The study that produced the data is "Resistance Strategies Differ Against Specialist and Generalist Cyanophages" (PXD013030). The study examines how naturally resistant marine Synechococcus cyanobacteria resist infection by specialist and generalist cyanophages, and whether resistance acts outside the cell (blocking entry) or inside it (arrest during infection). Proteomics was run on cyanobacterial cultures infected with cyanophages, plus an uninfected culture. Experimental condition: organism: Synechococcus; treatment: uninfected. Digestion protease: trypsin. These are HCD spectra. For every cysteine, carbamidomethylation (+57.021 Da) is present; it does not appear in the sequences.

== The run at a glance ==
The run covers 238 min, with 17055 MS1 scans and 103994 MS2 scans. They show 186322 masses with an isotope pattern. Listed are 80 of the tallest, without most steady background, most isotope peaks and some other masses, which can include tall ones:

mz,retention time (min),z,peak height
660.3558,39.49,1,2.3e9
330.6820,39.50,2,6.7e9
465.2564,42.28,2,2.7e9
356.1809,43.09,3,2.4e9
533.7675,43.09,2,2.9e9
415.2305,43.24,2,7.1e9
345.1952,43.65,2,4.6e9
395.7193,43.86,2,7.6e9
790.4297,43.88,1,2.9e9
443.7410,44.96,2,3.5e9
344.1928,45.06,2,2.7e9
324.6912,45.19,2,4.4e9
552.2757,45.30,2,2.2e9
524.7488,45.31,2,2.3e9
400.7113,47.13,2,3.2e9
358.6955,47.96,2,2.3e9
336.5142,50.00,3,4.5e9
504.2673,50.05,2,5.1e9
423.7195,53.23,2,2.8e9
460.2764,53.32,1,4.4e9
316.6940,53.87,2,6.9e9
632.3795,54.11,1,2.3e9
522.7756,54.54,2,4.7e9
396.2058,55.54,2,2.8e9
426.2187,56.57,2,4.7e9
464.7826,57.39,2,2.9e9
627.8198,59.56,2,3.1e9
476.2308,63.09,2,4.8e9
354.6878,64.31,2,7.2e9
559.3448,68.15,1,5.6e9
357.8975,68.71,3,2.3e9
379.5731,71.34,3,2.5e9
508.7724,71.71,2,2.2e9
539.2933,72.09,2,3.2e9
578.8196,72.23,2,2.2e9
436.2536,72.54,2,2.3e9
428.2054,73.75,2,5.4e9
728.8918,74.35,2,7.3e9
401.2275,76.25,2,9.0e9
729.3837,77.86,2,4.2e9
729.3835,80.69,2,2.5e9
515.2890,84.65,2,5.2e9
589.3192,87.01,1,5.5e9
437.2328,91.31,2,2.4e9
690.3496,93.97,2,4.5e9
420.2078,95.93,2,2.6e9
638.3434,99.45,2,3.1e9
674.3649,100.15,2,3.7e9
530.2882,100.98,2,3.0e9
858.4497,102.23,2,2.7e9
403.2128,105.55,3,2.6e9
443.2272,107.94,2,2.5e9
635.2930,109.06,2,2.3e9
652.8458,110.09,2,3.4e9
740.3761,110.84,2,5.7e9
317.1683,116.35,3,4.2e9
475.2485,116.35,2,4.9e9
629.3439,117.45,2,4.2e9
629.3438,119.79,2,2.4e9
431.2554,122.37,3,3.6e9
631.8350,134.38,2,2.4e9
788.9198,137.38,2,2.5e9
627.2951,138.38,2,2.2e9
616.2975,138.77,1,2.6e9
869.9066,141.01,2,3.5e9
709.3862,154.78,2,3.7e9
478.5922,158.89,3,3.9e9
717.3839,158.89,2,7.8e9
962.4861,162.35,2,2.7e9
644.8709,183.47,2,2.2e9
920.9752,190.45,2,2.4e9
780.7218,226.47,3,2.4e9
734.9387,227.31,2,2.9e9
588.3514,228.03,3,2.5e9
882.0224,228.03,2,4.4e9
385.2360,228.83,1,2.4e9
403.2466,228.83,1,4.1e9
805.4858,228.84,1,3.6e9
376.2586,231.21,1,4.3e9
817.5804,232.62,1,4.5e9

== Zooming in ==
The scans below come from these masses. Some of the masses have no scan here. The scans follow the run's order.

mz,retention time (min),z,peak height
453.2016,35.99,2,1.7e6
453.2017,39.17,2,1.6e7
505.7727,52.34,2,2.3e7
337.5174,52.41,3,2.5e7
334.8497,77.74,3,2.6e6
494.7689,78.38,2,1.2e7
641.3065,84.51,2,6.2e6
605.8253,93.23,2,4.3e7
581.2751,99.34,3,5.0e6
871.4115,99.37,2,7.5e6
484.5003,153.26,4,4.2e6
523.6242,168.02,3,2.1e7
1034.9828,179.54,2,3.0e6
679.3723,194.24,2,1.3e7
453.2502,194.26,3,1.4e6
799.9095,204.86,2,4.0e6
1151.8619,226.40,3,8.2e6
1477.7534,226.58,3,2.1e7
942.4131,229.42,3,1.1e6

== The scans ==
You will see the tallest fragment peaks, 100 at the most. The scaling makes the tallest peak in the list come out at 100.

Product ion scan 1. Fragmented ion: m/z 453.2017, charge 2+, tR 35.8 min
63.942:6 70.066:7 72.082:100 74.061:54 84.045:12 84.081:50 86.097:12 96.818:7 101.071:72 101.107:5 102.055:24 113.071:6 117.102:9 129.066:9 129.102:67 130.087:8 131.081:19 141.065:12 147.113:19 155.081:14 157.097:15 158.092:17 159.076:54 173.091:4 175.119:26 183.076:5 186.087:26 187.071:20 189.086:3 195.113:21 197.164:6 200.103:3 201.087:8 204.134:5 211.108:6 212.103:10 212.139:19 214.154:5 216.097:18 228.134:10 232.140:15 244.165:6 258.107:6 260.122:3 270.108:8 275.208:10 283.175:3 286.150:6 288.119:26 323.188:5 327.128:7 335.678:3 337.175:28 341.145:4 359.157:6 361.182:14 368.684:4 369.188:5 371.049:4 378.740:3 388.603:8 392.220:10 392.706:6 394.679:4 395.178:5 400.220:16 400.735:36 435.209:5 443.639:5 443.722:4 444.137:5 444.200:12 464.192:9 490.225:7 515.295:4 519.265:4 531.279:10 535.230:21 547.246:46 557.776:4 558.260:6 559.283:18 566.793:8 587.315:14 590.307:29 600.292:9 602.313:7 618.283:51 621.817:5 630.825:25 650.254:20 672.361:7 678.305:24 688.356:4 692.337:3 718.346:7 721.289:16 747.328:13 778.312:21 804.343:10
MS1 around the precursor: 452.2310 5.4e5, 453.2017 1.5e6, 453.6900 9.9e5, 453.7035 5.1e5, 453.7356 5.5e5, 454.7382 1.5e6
Top hit: TGEAGEEGR
Reliability: almost certain, 99%
Marked peaks: 74.061 is a1, 84.045 is Imm-E-H2O, 102.055 is Imm-E, 131.081 is a2, 141.065 is b2-H2O, 158.092 is y1-NH3, 159.076 is b2, 175.119 is y1, 232.140 is y2, 258.107 is internal GEA, 260.122 is a3, 270.108 is b3-H2O, 288.119 is b3, 341.145 is b4-H2O, 359.157 is b4, 361.182 is y3, 444.200 is prec-H2O^2, 490.225 is y4, 547.246 is y5, 618.283 is y6, 747.328 is y7, 804.343 is y8

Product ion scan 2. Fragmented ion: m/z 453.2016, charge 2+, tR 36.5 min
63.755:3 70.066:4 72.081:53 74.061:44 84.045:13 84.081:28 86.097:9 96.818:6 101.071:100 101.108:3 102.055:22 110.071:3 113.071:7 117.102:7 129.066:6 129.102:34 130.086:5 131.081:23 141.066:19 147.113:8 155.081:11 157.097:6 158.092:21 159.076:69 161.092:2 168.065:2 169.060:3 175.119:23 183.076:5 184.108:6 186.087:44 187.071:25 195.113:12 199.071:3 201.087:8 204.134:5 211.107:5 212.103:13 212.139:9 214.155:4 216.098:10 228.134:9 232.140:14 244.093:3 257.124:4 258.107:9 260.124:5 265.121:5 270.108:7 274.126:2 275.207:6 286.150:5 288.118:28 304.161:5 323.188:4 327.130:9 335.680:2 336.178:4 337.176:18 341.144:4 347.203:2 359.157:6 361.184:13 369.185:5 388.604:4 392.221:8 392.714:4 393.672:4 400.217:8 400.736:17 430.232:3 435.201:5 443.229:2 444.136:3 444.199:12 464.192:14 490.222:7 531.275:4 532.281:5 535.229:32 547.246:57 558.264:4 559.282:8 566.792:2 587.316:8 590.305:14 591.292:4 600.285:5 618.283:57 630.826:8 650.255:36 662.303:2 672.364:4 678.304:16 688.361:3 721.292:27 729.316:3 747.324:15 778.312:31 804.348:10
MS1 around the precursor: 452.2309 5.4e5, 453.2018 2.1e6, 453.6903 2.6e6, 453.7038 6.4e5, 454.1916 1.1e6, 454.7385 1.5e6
Same precursor as scan 1. Recurring here: that scan's y1, y2, y3, y4, y5, y6, y7 and y8.
Top hit: TGEAGEEGR
Reliability: almost certain, 99%
Marked peaks: 74.061 is a1, 84.045 is Imm-E-H2O, 102.055 is Imm-E, 131.081 is a2, 141.066 is b2-H2O, 158.092 is y1-NH3, 159.076 is b2, 175.119 is y1, 232.140 is y2, 258.107 is internal GEA, 260.124 is a3, 265.121 is y5-H2O^2, 270.108 is b3-H2O, 274.126 is y5^2, 288.118 is b3, 341.144 is b4-H2O, 359.157 is b4, 361.184 is y3, 393.672 is y8-H2O^2, 444.199 is prec-H2O^2, 490.222 is y4, 547.246 is y5, 618.283 is y6, 729.316 is y7-H2O, 747.324 is y7, 804.348 is y8

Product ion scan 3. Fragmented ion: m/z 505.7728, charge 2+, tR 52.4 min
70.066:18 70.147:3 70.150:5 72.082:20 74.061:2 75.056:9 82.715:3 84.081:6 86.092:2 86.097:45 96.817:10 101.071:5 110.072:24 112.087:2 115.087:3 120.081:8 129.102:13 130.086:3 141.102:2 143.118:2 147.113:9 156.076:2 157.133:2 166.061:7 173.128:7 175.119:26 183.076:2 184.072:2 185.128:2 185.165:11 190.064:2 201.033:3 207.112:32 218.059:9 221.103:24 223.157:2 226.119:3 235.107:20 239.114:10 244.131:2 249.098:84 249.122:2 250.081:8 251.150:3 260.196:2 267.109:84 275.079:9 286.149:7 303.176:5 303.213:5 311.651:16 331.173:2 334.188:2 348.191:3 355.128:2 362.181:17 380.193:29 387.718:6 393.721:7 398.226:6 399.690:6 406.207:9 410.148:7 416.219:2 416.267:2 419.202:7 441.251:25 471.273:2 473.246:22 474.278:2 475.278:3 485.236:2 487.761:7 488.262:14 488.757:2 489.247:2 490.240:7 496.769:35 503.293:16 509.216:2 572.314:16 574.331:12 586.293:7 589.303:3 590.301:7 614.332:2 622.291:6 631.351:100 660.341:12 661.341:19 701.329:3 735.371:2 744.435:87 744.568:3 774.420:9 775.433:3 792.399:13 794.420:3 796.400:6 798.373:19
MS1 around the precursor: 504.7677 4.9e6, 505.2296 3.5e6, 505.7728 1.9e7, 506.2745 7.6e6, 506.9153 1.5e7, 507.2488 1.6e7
Top hit: EHLGASIQR
Reliability: almost certain, 99%
Marked peaks: 86.097 is Imm-L/I, 101.071 is Imm-Q, 110.072 is Imm-H, 112.087 is Imm-R-NH3, 175.119 is y1, 223.157 is internal HL-CO, 239.114 is a2, 249.098 is b2-H2O, 251.150 is internal HL, 267.109 is b2, 286.149 is y2-NH3, 303.176 is y2, 362.181 is b3-H2O, 380.193 is b3, 419.202 is b4-H2O, 441.251 is y8^2, 490.240 is b5-H2O, 496.769 is prec-H2O^2, 503.293 is y4, 574.331 is y5, 614.332 is y6-NH3, 631.351 is y6, 744.435 is y7

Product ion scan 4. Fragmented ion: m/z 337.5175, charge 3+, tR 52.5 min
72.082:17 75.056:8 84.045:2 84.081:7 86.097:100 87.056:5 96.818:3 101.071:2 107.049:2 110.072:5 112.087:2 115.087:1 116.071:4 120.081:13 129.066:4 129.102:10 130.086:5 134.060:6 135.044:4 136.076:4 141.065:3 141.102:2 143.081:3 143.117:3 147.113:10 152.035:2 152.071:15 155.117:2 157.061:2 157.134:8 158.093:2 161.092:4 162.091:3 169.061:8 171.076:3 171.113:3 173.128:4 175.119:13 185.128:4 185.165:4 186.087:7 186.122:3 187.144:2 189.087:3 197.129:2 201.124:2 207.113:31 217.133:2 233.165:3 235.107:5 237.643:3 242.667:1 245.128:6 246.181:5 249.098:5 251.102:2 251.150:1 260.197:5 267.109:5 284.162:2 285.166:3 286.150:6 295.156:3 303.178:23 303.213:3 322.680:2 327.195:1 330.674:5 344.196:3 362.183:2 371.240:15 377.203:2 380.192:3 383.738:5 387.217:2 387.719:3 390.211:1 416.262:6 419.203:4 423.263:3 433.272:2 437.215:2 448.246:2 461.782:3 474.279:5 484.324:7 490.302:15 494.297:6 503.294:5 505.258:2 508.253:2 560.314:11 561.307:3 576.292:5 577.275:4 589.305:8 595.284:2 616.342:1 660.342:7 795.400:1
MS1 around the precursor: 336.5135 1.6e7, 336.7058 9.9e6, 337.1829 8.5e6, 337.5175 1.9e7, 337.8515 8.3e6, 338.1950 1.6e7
Same neutral mass as scan 3, in a different charge state and at about the same time. Recurring here: that scan's b2, b3, y1, y2 and y4.
Top hit: EHLGASIQR
Reliability: almost certain, 99%
Marked peaks: 84.045 is Imm-E-H2O, 86.097 is Imm-L/I, 101.071 is Imm-Q, 110.072 is Imm-H, 112.087 is Imm-R-NH3, 134.060 is b2^2, 158.093 is y1-NH3, 175.119 is y1, 249.098 is b2-H2O, 267.109 is b2, 285.166 is y2-H2O, 286.150 is y2-NH3, 303.178 is y2, 362.183 is b3-H2O, 380.192 is b3, 416.262 is y3, 419.203 is b4-H2O, 437.215 is b4, 503.294 is y4, 508.253 is b5, 577.275 is b6-H2O, 595.284 is b6

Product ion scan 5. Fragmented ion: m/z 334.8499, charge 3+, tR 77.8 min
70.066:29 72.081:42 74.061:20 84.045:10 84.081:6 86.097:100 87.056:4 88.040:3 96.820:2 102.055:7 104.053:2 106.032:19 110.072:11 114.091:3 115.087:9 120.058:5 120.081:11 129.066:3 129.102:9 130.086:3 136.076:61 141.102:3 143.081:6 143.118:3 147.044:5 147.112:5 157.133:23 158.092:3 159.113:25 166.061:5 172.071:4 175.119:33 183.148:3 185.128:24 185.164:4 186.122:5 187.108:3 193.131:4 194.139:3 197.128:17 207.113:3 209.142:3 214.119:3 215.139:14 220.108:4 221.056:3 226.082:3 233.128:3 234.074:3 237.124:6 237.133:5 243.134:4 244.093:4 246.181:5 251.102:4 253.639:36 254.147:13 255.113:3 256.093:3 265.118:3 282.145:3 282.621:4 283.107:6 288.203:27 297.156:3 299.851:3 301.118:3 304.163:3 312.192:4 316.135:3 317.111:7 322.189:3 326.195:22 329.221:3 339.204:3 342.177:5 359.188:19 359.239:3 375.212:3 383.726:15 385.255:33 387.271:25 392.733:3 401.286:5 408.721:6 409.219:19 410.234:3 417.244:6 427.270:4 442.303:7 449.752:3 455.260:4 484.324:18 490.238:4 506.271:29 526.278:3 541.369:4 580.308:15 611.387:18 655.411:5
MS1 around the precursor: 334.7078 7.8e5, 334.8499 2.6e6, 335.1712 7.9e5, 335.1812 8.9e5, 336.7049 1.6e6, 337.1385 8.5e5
Top hit: SVVHYLER
Reliability: almost certain, 99%
Marked peaks: 72.081 is Imm-V, 84.045 is Imm-E-H2O, 86.097 is Imm-L/I, 102.055 is Imm-E, 110.072 is Imm-H, 136.076 is Imm-Y, 158.092 is y1-NH3, 159.113 is a2, 175.119 is y1, 187.108 is b2, 282.145 is y4-NH3^2, 304.163 is y2, 359.188 is y5^2, 408.721 is y6^2, 417.244 is y3, 580.308 is y4

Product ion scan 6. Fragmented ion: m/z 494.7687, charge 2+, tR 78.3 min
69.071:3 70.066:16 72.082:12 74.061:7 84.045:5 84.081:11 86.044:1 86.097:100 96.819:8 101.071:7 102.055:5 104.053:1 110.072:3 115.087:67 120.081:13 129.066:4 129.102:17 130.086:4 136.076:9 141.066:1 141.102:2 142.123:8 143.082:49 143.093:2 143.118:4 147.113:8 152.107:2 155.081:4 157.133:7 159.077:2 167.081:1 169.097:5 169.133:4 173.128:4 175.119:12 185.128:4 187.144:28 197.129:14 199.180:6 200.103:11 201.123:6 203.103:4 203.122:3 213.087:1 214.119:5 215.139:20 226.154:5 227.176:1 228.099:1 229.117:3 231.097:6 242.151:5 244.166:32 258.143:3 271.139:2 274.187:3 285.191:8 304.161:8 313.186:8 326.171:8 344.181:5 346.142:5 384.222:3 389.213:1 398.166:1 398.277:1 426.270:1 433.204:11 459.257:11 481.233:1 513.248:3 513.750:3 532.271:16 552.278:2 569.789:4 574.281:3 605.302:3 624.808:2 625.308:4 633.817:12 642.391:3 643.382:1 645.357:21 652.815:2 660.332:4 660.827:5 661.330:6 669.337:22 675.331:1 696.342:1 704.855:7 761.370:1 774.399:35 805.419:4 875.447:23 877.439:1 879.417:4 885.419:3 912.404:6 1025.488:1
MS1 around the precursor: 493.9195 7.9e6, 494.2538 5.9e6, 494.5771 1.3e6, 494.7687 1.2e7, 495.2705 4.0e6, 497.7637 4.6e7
Top hit: ITELVEER
Reliability: almost certain, 99%
Marked peaks: 72.082 is Imm-V, 74.061 is Imm-T, 84.045 is Imm-E-H2O, 86.097 is Imm-L/I, 102.055 is Imm-E, 175.119 is y1, 187.144 is a2, 197.129 is b2-H2O, 215.139 is b2, 304.161 is y2, 326.171 is b3-H2O, 344.181 is b3, 433.204 is y3, 532.271 is y4, 645.357 is y5, 774.399 is y6, 875.447 is y7

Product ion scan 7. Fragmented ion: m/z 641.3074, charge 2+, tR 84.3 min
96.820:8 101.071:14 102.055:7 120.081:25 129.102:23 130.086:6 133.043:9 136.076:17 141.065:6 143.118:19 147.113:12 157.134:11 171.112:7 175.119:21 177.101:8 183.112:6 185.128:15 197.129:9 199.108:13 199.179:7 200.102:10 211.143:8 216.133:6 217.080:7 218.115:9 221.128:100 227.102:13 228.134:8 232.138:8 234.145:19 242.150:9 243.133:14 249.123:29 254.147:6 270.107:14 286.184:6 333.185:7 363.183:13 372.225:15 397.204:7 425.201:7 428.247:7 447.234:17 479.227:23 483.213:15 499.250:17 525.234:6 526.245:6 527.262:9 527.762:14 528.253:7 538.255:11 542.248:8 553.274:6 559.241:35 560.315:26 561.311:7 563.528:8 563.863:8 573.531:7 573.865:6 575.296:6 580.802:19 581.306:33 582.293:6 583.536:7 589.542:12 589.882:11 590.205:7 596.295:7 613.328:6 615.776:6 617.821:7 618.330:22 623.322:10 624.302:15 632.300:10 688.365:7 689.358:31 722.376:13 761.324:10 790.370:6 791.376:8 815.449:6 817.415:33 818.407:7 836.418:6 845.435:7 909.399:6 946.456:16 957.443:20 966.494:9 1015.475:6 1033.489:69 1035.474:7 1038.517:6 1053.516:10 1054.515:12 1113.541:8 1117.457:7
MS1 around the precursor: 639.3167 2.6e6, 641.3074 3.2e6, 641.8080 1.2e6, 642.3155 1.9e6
Top hit: TFSEQEINTGR
Reliability: almost certain, 99%
Marked peaks: 101.071 is Imm-Q, 102.055 is Imm-E, 120.081 is Imm-F, 175.119 is y1, 221.128 is a2, 232.138 is y2, 249.123 is b2, 333.185 is y3, 447.234 is y4, 560.315 is y5, 632.300 is prec-H2O^2, 689.358 is y6, 817.415 is y7, 946.456 is y8, 1015.475 is y9-H2O, 1033.489 is y9

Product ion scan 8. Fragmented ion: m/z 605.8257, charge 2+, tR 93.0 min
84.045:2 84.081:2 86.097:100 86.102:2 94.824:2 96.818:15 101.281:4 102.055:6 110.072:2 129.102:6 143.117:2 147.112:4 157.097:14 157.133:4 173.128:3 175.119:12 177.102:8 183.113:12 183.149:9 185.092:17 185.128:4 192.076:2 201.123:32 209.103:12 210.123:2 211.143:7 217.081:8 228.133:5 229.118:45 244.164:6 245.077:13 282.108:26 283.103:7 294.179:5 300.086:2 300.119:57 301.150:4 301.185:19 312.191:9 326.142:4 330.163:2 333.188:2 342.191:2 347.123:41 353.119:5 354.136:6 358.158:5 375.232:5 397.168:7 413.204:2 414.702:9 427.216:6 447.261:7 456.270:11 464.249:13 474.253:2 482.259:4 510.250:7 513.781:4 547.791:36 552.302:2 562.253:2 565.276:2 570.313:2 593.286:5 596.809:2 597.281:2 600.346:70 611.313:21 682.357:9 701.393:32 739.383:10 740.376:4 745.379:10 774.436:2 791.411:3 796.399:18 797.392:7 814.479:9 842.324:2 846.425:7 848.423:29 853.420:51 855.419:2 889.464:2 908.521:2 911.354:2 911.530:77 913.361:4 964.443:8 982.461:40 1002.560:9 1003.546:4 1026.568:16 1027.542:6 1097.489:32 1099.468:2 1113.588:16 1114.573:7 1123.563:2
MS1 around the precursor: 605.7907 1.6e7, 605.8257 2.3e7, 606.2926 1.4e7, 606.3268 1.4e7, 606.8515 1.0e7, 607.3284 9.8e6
Top hit: PSDPLTPAVSAR
Reliability: almost certain, 99%
Marked peaks: 86.097 is Imm-L/I, 157.097 is a2, 175.119 is y1, 183.149 is internal PL-CO, 185.092 is b2, 211.143 is internal PL, 282.108 is b3-H2O, 294.179 is internal PLT-H2O, 300.119 is b3, 312.191 is internal PLT, 333.188 is y3, 342.191 is y7-H2O^2, 397.168 is b4, 413.204 is internal SDPL, 427.216 is internal DPLT, 447.261 is y9-H2O^2, 456.270 is y9^2, 482.259 is a5, 510.250 is b5, 513.781 is y10^2, 600.346 is y6, 701.393 is y7, 814.479 is y8, 911.530 is y9, 1113.588 is y11

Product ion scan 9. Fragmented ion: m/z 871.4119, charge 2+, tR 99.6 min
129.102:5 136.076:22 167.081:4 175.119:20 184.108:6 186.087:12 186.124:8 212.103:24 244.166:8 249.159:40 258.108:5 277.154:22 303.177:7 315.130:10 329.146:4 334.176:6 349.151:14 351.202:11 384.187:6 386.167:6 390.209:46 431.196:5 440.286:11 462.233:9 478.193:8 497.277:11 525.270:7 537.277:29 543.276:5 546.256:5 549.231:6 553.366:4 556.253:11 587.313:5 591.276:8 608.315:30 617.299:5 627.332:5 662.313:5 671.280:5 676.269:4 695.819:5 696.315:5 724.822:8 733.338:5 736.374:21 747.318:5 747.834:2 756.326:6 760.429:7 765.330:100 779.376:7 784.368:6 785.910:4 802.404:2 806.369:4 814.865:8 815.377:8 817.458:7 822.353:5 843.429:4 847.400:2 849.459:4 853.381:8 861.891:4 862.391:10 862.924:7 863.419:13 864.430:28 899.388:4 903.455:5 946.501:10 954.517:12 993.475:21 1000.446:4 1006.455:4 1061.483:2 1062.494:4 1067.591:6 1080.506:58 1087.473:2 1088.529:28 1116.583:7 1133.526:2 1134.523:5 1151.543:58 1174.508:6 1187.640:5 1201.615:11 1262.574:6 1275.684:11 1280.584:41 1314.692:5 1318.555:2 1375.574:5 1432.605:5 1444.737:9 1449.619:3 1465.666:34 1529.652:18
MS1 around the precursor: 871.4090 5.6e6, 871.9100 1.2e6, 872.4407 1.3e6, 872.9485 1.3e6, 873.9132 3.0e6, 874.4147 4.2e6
Top hit: IYGQEASEQQAFSQR
Reliability: almost certain, 99%
Marked peaks: 136.076 is Imm-Y, 175.119 is y1, 186.087 is internal GQ, 249.159 is a2, 258.108 is internal QE, 277.154 is b2, 303.177 is y2, 315.130 is internal GQE, 329.146 is internal QEA, 334.176 is b3, 349.151 is internal YGQ, 386.167 is internal EQQ, 390.209 is y3, 462.233 is b4, 478.193 is internal YGQE, 537.277 is y4, 591.276 is b5, 608.315 is y5, 662.313 is b6, 695.819 is y12-H2O^2, 696.315 is y12-NH3^2, 724.822 is y13-NH3^2, 733.338 is y13^2, 736.374 is y6, 814.865 is y14^2, 847.400 is y7-NH3, 864.430 is y7, 993.475 is y8, 1006.455 is b9, 1062.494 is y9-H2O, 1080.506 is y9, 1133.526 is y10-H2O, 1151.543 is y10, 1262.574 is y11-H2O, 1280.584 is y11, 1465.666 is y13

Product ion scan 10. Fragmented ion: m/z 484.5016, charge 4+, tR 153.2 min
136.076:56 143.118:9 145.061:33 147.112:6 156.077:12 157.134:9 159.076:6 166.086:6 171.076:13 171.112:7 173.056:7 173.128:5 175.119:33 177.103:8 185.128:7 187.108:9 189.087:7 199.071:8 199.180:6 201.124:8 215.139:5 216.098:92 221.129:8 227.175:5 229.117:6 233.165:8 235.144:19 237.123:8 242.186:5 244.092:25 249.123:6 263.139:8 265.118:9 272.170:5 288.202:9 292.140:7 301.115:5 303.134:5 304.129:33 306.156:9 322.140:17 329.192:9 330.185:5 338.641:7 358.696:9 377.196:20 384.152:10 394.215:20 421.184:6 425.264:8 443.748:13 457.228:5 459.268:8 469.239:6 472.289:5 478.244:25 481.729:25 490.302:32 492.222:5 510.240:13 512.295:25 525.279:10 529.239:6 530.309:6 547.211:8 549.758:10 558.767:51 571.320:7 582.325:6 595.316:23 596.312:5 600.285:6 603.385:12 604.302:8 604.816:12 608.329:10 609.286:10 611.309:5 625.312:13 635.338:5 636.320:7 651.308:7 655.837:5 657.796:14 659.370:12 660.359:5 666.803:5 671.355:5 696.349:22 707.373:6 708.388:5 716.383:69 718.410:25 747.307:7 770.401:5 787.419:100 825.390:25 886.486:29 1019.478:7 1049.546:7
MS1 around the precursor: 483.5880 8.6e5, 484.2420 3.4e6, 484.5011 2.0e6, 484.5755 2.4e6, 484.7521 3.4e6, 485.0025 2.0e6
Top hit: KLTFLDTPGHEAFTAMR
Reliability: almost certain, 99%
Marked peaks: 175.119 is y1, 242.186 is b2, 292.140 is internal PGH, 306.156 is y2, 377.196 is y3, 421.184 is internal PGHE, 472.289 is b4-H2O, 478.244 is y4, 481.729 is y8^2, 490.302 is b4, 492.222 is internal PGHEA, 510.240 is y9^2, 549.758 is y10-H2O^2, 558.767 is y10^2, 600.285 is y11-H2O^2, 603.385 is b5, 609.286 is y11^2, 625.312 is y5, 655.837 is b12^2, 657.796 is y12-H2O^2, 666.803 is y12^2, 696.349 is y6, 718.410 is b6, 825.390 is y7, 1019.478 is y9

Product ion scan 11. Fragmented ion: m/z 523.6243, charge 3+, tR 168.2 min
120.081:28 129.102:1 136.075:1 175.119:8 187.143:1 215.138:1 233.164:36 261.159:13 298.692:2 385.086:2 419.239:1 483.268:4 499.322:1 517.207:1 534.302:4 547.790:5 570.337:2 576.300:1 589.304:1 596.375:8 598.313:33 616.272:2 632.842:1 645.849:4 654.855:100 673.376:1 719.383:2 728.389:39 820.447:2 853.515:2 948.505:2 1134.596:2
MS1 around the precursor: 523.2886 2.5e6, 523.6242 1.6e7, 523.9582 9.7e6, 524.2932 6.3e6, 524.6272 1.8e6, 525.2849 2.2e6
Top hit: LFLTEQFRPYVR
Reliability: almost certain, 99%
Marked peaks: 120.081 is Imm-F, 136.075 is Imm-Y, 175.119 is y1, 187.143 is internal LT-CO, 215.138 is internal LT, 233.164 is a2, 261.159 is b2, 419.239 is y6^2, 483.268 is y7^2, 534.302 is y4, 547.790 is y8^2, 589.304 is y9-H2O^2, 598.313 is y9^2, 645.849 is y10-H2O^2, 654.855 is y10^2, 673.376 is y5-NH3, 719.383 is y11-H2O^2, 728.389 is y11^2, 820.447 is y6-NH3, 948.505 is y7-NH3

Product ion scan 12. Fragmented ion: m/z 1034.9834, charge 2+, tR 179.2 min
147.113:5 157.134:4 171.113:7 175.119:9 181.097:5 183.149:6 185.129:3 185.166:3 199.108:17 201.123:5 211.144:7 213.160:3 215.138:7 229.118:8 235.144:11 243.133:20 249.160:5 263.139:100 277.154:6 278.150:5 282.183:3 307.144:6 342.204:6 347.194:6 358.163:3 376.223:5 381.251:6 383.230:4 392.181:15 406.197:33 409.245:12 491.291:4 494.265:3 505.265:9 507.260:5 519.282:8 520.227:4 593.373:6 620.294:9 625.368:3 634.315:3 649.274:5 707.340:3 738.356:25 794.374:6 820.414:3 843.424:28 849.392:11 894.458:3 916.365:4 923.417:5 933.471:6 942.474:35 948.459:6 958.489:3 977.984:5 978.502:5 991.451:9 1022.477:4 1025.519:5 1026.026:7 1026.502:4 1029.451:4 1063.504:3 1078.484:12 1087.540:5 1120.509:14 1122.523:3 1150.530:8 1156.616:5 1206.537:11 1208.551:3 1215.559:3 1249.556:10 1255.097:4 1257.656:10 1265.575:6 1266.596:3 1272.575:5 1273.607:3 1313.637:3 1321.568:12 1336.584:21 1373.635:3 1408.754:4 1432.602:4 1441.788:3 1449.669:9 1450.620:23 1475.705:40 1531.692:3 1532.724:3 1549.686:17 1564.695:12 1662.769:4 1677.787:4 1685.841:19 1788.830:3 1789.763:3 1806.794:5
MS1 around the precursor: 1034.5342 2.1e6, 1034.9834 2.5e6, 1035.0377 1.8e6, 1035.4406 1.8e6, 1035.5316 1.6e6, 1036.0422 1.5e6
Top hit: YVEIDLSEGDVSLETEDR
Reliability: almost certain, 99%
Marked peaks: 175.119 is y1, 235.144 is a2, 263.139 is b2, 342.204 is internal VEI, 358.163 is internal EID, 392.181 is b3, 505.265 is b4, 520.227 is y4, 620.294 is b5, 649.274 is y5, 820.414 is b7, 849.392 is y7, 948.459 is y8, 1120.509 is y10, 1249.556 is y11, 1336.584 is y12, 1449.669 is y13, 1564.695 is y14, 1677.787 is y15, 1788.830 is y16-H2O
Likely also present: LAPTPLPLDQVESAESLCK (2+), giving 147.113 is y1, 185.129 is b2, 282.183 is b3, 307.144 is y2, 383.230 is b4, 507.260 is y4, 707.340 is y6, 794.374 is y7, 923.417 is y8, 1022.477 is y9, 1475.705 is y13, 1685.841 is y15

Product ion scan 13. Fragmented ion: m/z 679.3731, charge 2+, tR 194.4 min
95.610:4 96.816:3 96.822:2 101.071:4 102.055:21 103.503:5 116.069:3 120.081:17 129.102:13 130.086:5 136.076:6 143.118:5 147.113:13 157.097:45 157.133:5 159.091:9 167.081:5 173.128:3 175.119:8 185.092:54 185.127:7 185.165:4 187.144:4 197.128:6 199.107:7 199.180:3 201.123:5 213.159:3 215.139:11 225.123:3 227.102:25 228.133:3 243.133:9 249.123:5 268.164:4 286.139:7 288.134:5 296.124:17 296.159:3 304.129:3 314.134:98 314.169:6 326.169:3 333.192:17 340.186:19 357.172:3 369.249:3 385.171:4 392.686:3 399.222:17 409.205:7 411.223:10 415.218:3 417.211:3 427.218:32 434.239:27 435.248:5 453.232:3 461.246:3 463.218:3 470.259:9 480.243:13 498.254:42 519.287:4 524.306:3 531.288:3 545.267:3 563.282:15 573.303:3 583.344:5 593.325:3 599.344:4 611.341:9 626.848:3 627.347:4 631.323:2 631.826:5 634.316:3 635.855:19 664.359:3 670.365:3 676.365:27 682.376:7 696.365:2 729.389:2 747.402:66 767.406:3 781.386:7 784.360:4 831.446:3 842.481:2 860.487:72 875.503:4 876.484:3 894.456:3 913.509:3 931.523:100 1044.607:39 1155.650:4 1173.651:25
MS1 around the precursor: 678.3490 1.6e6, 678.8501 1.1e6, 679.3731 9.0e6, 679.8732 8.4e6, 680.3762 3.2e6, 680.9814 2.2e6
Top hit: SPELAIALETWK
Reliability: almost certain, 99%
Marked peaks: 102.055 is Imm-E, 129.102 is y1-H2O, 130.086 is y1-NH3, 147.113 is y1, 157.097 is a2, 157.133 is internal LA-CO, 159.091 is Imm-W, 167.081 is b2-H2O, 185.092 is b2, 185.127 is internal LA, 199.107 is internal PE-CO, 215.139 is internal EL-CO, 225.123 is internal EL-H2O, 227.102 is internal PE, 243.133 is internal EL, 286.139 is a3, 288.134 is internal TW, 296.124 is b3-H2O, 296.159 is internal ELA-H2O, 314.134 is b3, 314.169 is internal ELA, 333.192 is y2, 340.186 is internal PEL, 369.249 is internal LAIA, 399.222 is a4, 409.205 is b4-H2O, 411.223 is internal PELA, 415.218 is internal ALET, 417.211 is y3-NH3, 427.218 is b4, 434.239 is y3, 470.259 is a5, 480.243 is b5-H2O, 498.254 is b5, 524.306 is internal PELAI, 545.267 is y4-H2O, 563.282 is y4, 583.344 is a6, 593.325 is b6-H2O, 611.341 is b6, 626.848 is y11-H2O^2, 627.347 is y11-NH3^2, 635.855 is y11^2, 670.365 is prec-H2O^2, 676.365 is y5, 682.376 is b7, 729.389 is y6-H2O, 747.402 is y6, 842.481 is y7-H2O, 860.487 is y7, 913.509 is y8-H2O, 931.523 is y8, 1044.607 is y9, 1155.650 is y10-H2O, 1173.651 is y10

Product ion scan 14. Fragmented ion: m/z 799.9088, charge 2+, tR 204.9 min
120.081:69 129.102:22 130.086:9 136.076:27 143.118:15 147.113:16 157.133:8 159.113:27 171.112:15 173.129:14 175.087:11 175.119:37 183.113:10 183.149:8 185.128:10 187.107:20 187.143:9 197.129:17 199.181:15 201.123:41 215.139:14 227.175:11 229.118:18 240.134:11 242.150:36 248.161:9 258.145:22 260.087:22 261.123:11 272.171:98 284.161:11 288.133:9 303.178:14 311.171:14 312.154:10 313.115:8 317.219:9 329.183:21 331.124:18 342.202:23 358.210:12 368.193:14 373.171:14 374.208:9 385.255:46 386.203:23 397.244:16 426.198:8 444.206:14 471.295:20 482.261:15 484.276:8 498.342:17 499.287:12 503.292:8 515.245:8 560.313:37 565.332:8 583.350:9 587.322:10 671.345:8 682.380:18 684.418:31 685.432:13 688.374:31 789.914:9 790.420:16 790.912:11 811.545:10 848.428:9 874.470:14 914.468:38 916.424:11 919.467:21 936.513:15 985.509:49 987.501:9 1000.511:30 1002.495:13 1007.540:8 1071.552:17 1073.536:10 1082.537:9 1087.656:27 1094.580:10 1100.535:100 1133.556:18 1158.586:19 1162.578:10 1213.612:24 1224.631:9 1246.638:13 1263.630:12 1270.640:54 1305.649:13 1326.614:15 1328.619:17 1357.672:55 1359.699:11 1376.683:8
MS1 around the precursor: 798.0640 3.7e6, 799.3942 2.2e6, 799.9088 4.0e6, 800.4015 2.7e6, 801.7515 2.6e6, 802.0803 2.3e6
Top hit: AGISGLDADDWLLPR
Reliability: almost certain, 99%
Marked peaks: 175.119 is y1, 240.134 is internal GIS-H2O, 242.150 is b3, 258.145 is internal GIS, 272.171 is y2, 311.171 is b4-H2O, 329.183 is b4, 358.210 is a5, 368.193 is b5-H2O, 373.171 is internal SGLD, 385.255 is y3, 386.203 is b5, 471.295 is a6, 498.342 is y4, 499.287 is b6, 684.418 is y5, 790.912 is prec-H2O^2, 914.468 is y7, 985.509 is y8, 1100.535 is y9, 1213.612 is y10, 1270.640 is y11, 1357.672 is y12

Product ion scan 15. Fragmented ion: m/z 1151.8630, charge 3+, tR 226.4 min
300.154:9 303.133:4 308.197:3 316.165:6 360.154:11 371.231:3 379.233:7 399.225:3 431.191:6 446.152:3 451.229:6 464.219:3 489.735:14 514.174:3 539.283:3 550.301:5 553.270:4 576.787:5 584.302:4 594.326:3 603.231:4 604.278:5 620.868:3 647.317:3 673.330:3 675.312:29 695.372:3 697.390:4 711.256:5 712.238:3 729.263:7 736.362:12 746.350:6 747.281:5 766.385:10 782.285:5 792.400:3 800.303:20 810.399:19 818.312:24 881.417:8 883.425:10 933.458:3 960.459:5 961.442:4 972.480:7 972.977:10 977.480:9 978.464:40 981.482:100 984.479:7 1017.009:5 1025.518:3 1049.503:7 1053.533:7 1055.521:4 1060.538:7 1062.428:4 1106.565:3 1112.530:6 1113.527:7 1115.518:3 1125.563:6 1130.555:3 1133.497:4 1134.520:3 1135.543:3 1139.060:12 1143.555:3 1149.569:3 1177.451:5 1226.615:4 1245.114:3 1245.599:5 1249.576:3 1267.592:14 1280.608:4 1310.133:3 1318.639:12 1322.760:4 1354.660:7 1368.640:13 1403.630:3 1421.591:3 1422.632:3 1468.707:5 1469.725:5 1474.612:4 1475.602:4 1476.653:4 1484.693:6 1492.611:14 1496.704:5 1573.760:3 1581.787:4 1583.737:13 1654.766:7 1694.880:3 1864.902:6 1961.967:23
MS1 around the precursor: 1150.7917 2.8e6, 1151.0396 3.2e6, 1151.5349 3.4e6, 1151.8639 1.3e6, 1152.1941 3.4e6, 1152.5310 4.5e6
Top hit: SQDDETAAPFDPFAPPLASQTDPATFGEVFER
Reliability: almost certain, 99%
Marked peaks: 303.133 is a3, 308.197 is internal PPL, 316.165 is internal APF, 360.154 is internal PFD, 379.233 is internal APPL, 431.191 is internal APFD, 446.152 is b4, 451.229 is y3, 550.301 is y4, 576.787 is y10^2, 594.326 is internal PPLASQ, 604.278 is internal PFDPF, 675.312 is internal PFDPFA, 729.263 is b7-H2O, 736.362 is y6, 747.281 is b7, 800.303 is b8-H2O, 818.312 is b8, 883.425 is y7, 972.480 is y18-H2O^2, 972.977 is y18-NH3^2, 981.482 is y18^2, 984.479 is y8, 1017.009 is y19^2, 1055.521 is y9, 1062.428 is b10, 1130.555 is y21-NH3^2, 1135.543 is y10-NH3, 1139.060 is y21^2, 1177.451 is b11, 1249.576 is y11-H2O, 1267.592 is y11, 1310.133 is y24-NH3^2, 1318.639 is y24^2, 1368.640 is y12, 1421.591 is b13, 1474.612 is b14-H2O, 1475.602 is b14-NH3, 1492.611 is b14, 1496.704 is y13, 1583.737 is y14, 1654.766 is y15, 1864.902 is y17, 1961.967 is y18

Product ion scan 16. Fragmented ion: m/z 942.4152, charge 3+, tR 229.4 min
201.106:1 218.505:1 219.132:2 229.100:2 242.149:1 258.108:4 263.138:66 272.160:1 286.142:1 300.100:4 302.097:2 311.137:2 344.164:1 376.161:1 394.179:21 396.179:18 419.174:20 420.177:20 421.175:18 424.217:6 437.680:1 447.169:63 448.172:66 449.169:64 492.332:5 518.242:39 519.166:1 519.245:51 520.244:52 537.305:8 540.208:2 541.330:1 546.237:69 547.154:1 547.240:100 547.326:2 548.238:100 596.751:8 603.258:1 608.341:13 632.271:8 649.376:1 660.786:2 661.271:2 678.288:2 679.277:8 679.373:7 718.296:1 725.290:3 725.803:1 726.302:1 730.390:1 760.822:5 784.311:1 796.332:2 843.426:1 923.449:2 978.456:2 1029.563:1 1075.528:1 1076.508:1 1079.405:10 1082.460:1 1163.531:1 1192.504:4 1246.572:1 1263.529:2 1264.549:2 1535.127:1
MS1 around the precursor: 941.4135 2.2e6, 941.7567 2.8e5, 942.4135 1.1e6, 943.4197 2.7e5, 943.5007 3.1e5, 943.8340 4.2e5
Top hit: M(+15.99)PVTTGDCSNIAGEAASYFDMVISAIS isolated at M+2
Reliability: about even, 60%
Marked peaks: 219.132 is y2, 272.160 is y3-H2O, 344.164 is b3, 718.296 is b7, 1079.405 is b10, 1192.504 is b11, 1263.529 is b12

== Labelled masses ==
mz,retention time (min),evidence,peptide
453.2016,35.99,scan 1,TGEAGEEGR
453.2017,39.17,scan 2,TGEAGEEGR
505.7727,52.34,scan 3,EHLGASIQR
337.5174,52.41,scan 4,EHLGASIQR
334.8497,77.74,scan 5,SVVHYLER
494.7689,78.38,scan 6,ITELVEER
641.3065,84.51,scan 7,TFSEQEINTGR
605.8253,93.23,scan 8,PSDPLTPAVSAR
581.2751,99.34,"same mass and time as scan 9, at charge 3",IYGQEASEQQAFSQR
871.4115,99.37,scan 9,IYGQEASEQQAFSQR
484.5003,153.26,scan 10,KLTFLDTPGHEAFTAMR
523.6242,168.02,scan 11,LFLTEQFRPYVR
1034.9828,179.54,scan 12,YVEIDLSEGDVSLETEDR
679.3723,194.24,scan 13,SPELAIALETWK
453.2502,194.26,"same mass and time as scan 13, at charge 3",SPELAIALETWK
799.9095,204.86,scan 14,AGISGLDADDWLLPR
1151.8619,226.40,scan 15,SQDDETAAPFDPFAPPLASQTDPATFGEVFER
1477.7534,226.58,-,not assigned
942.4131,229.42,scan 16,M(+15.99)PVTTGDCSNIAGEAASYFDMVISAIS isolated at M+2 (uncertain)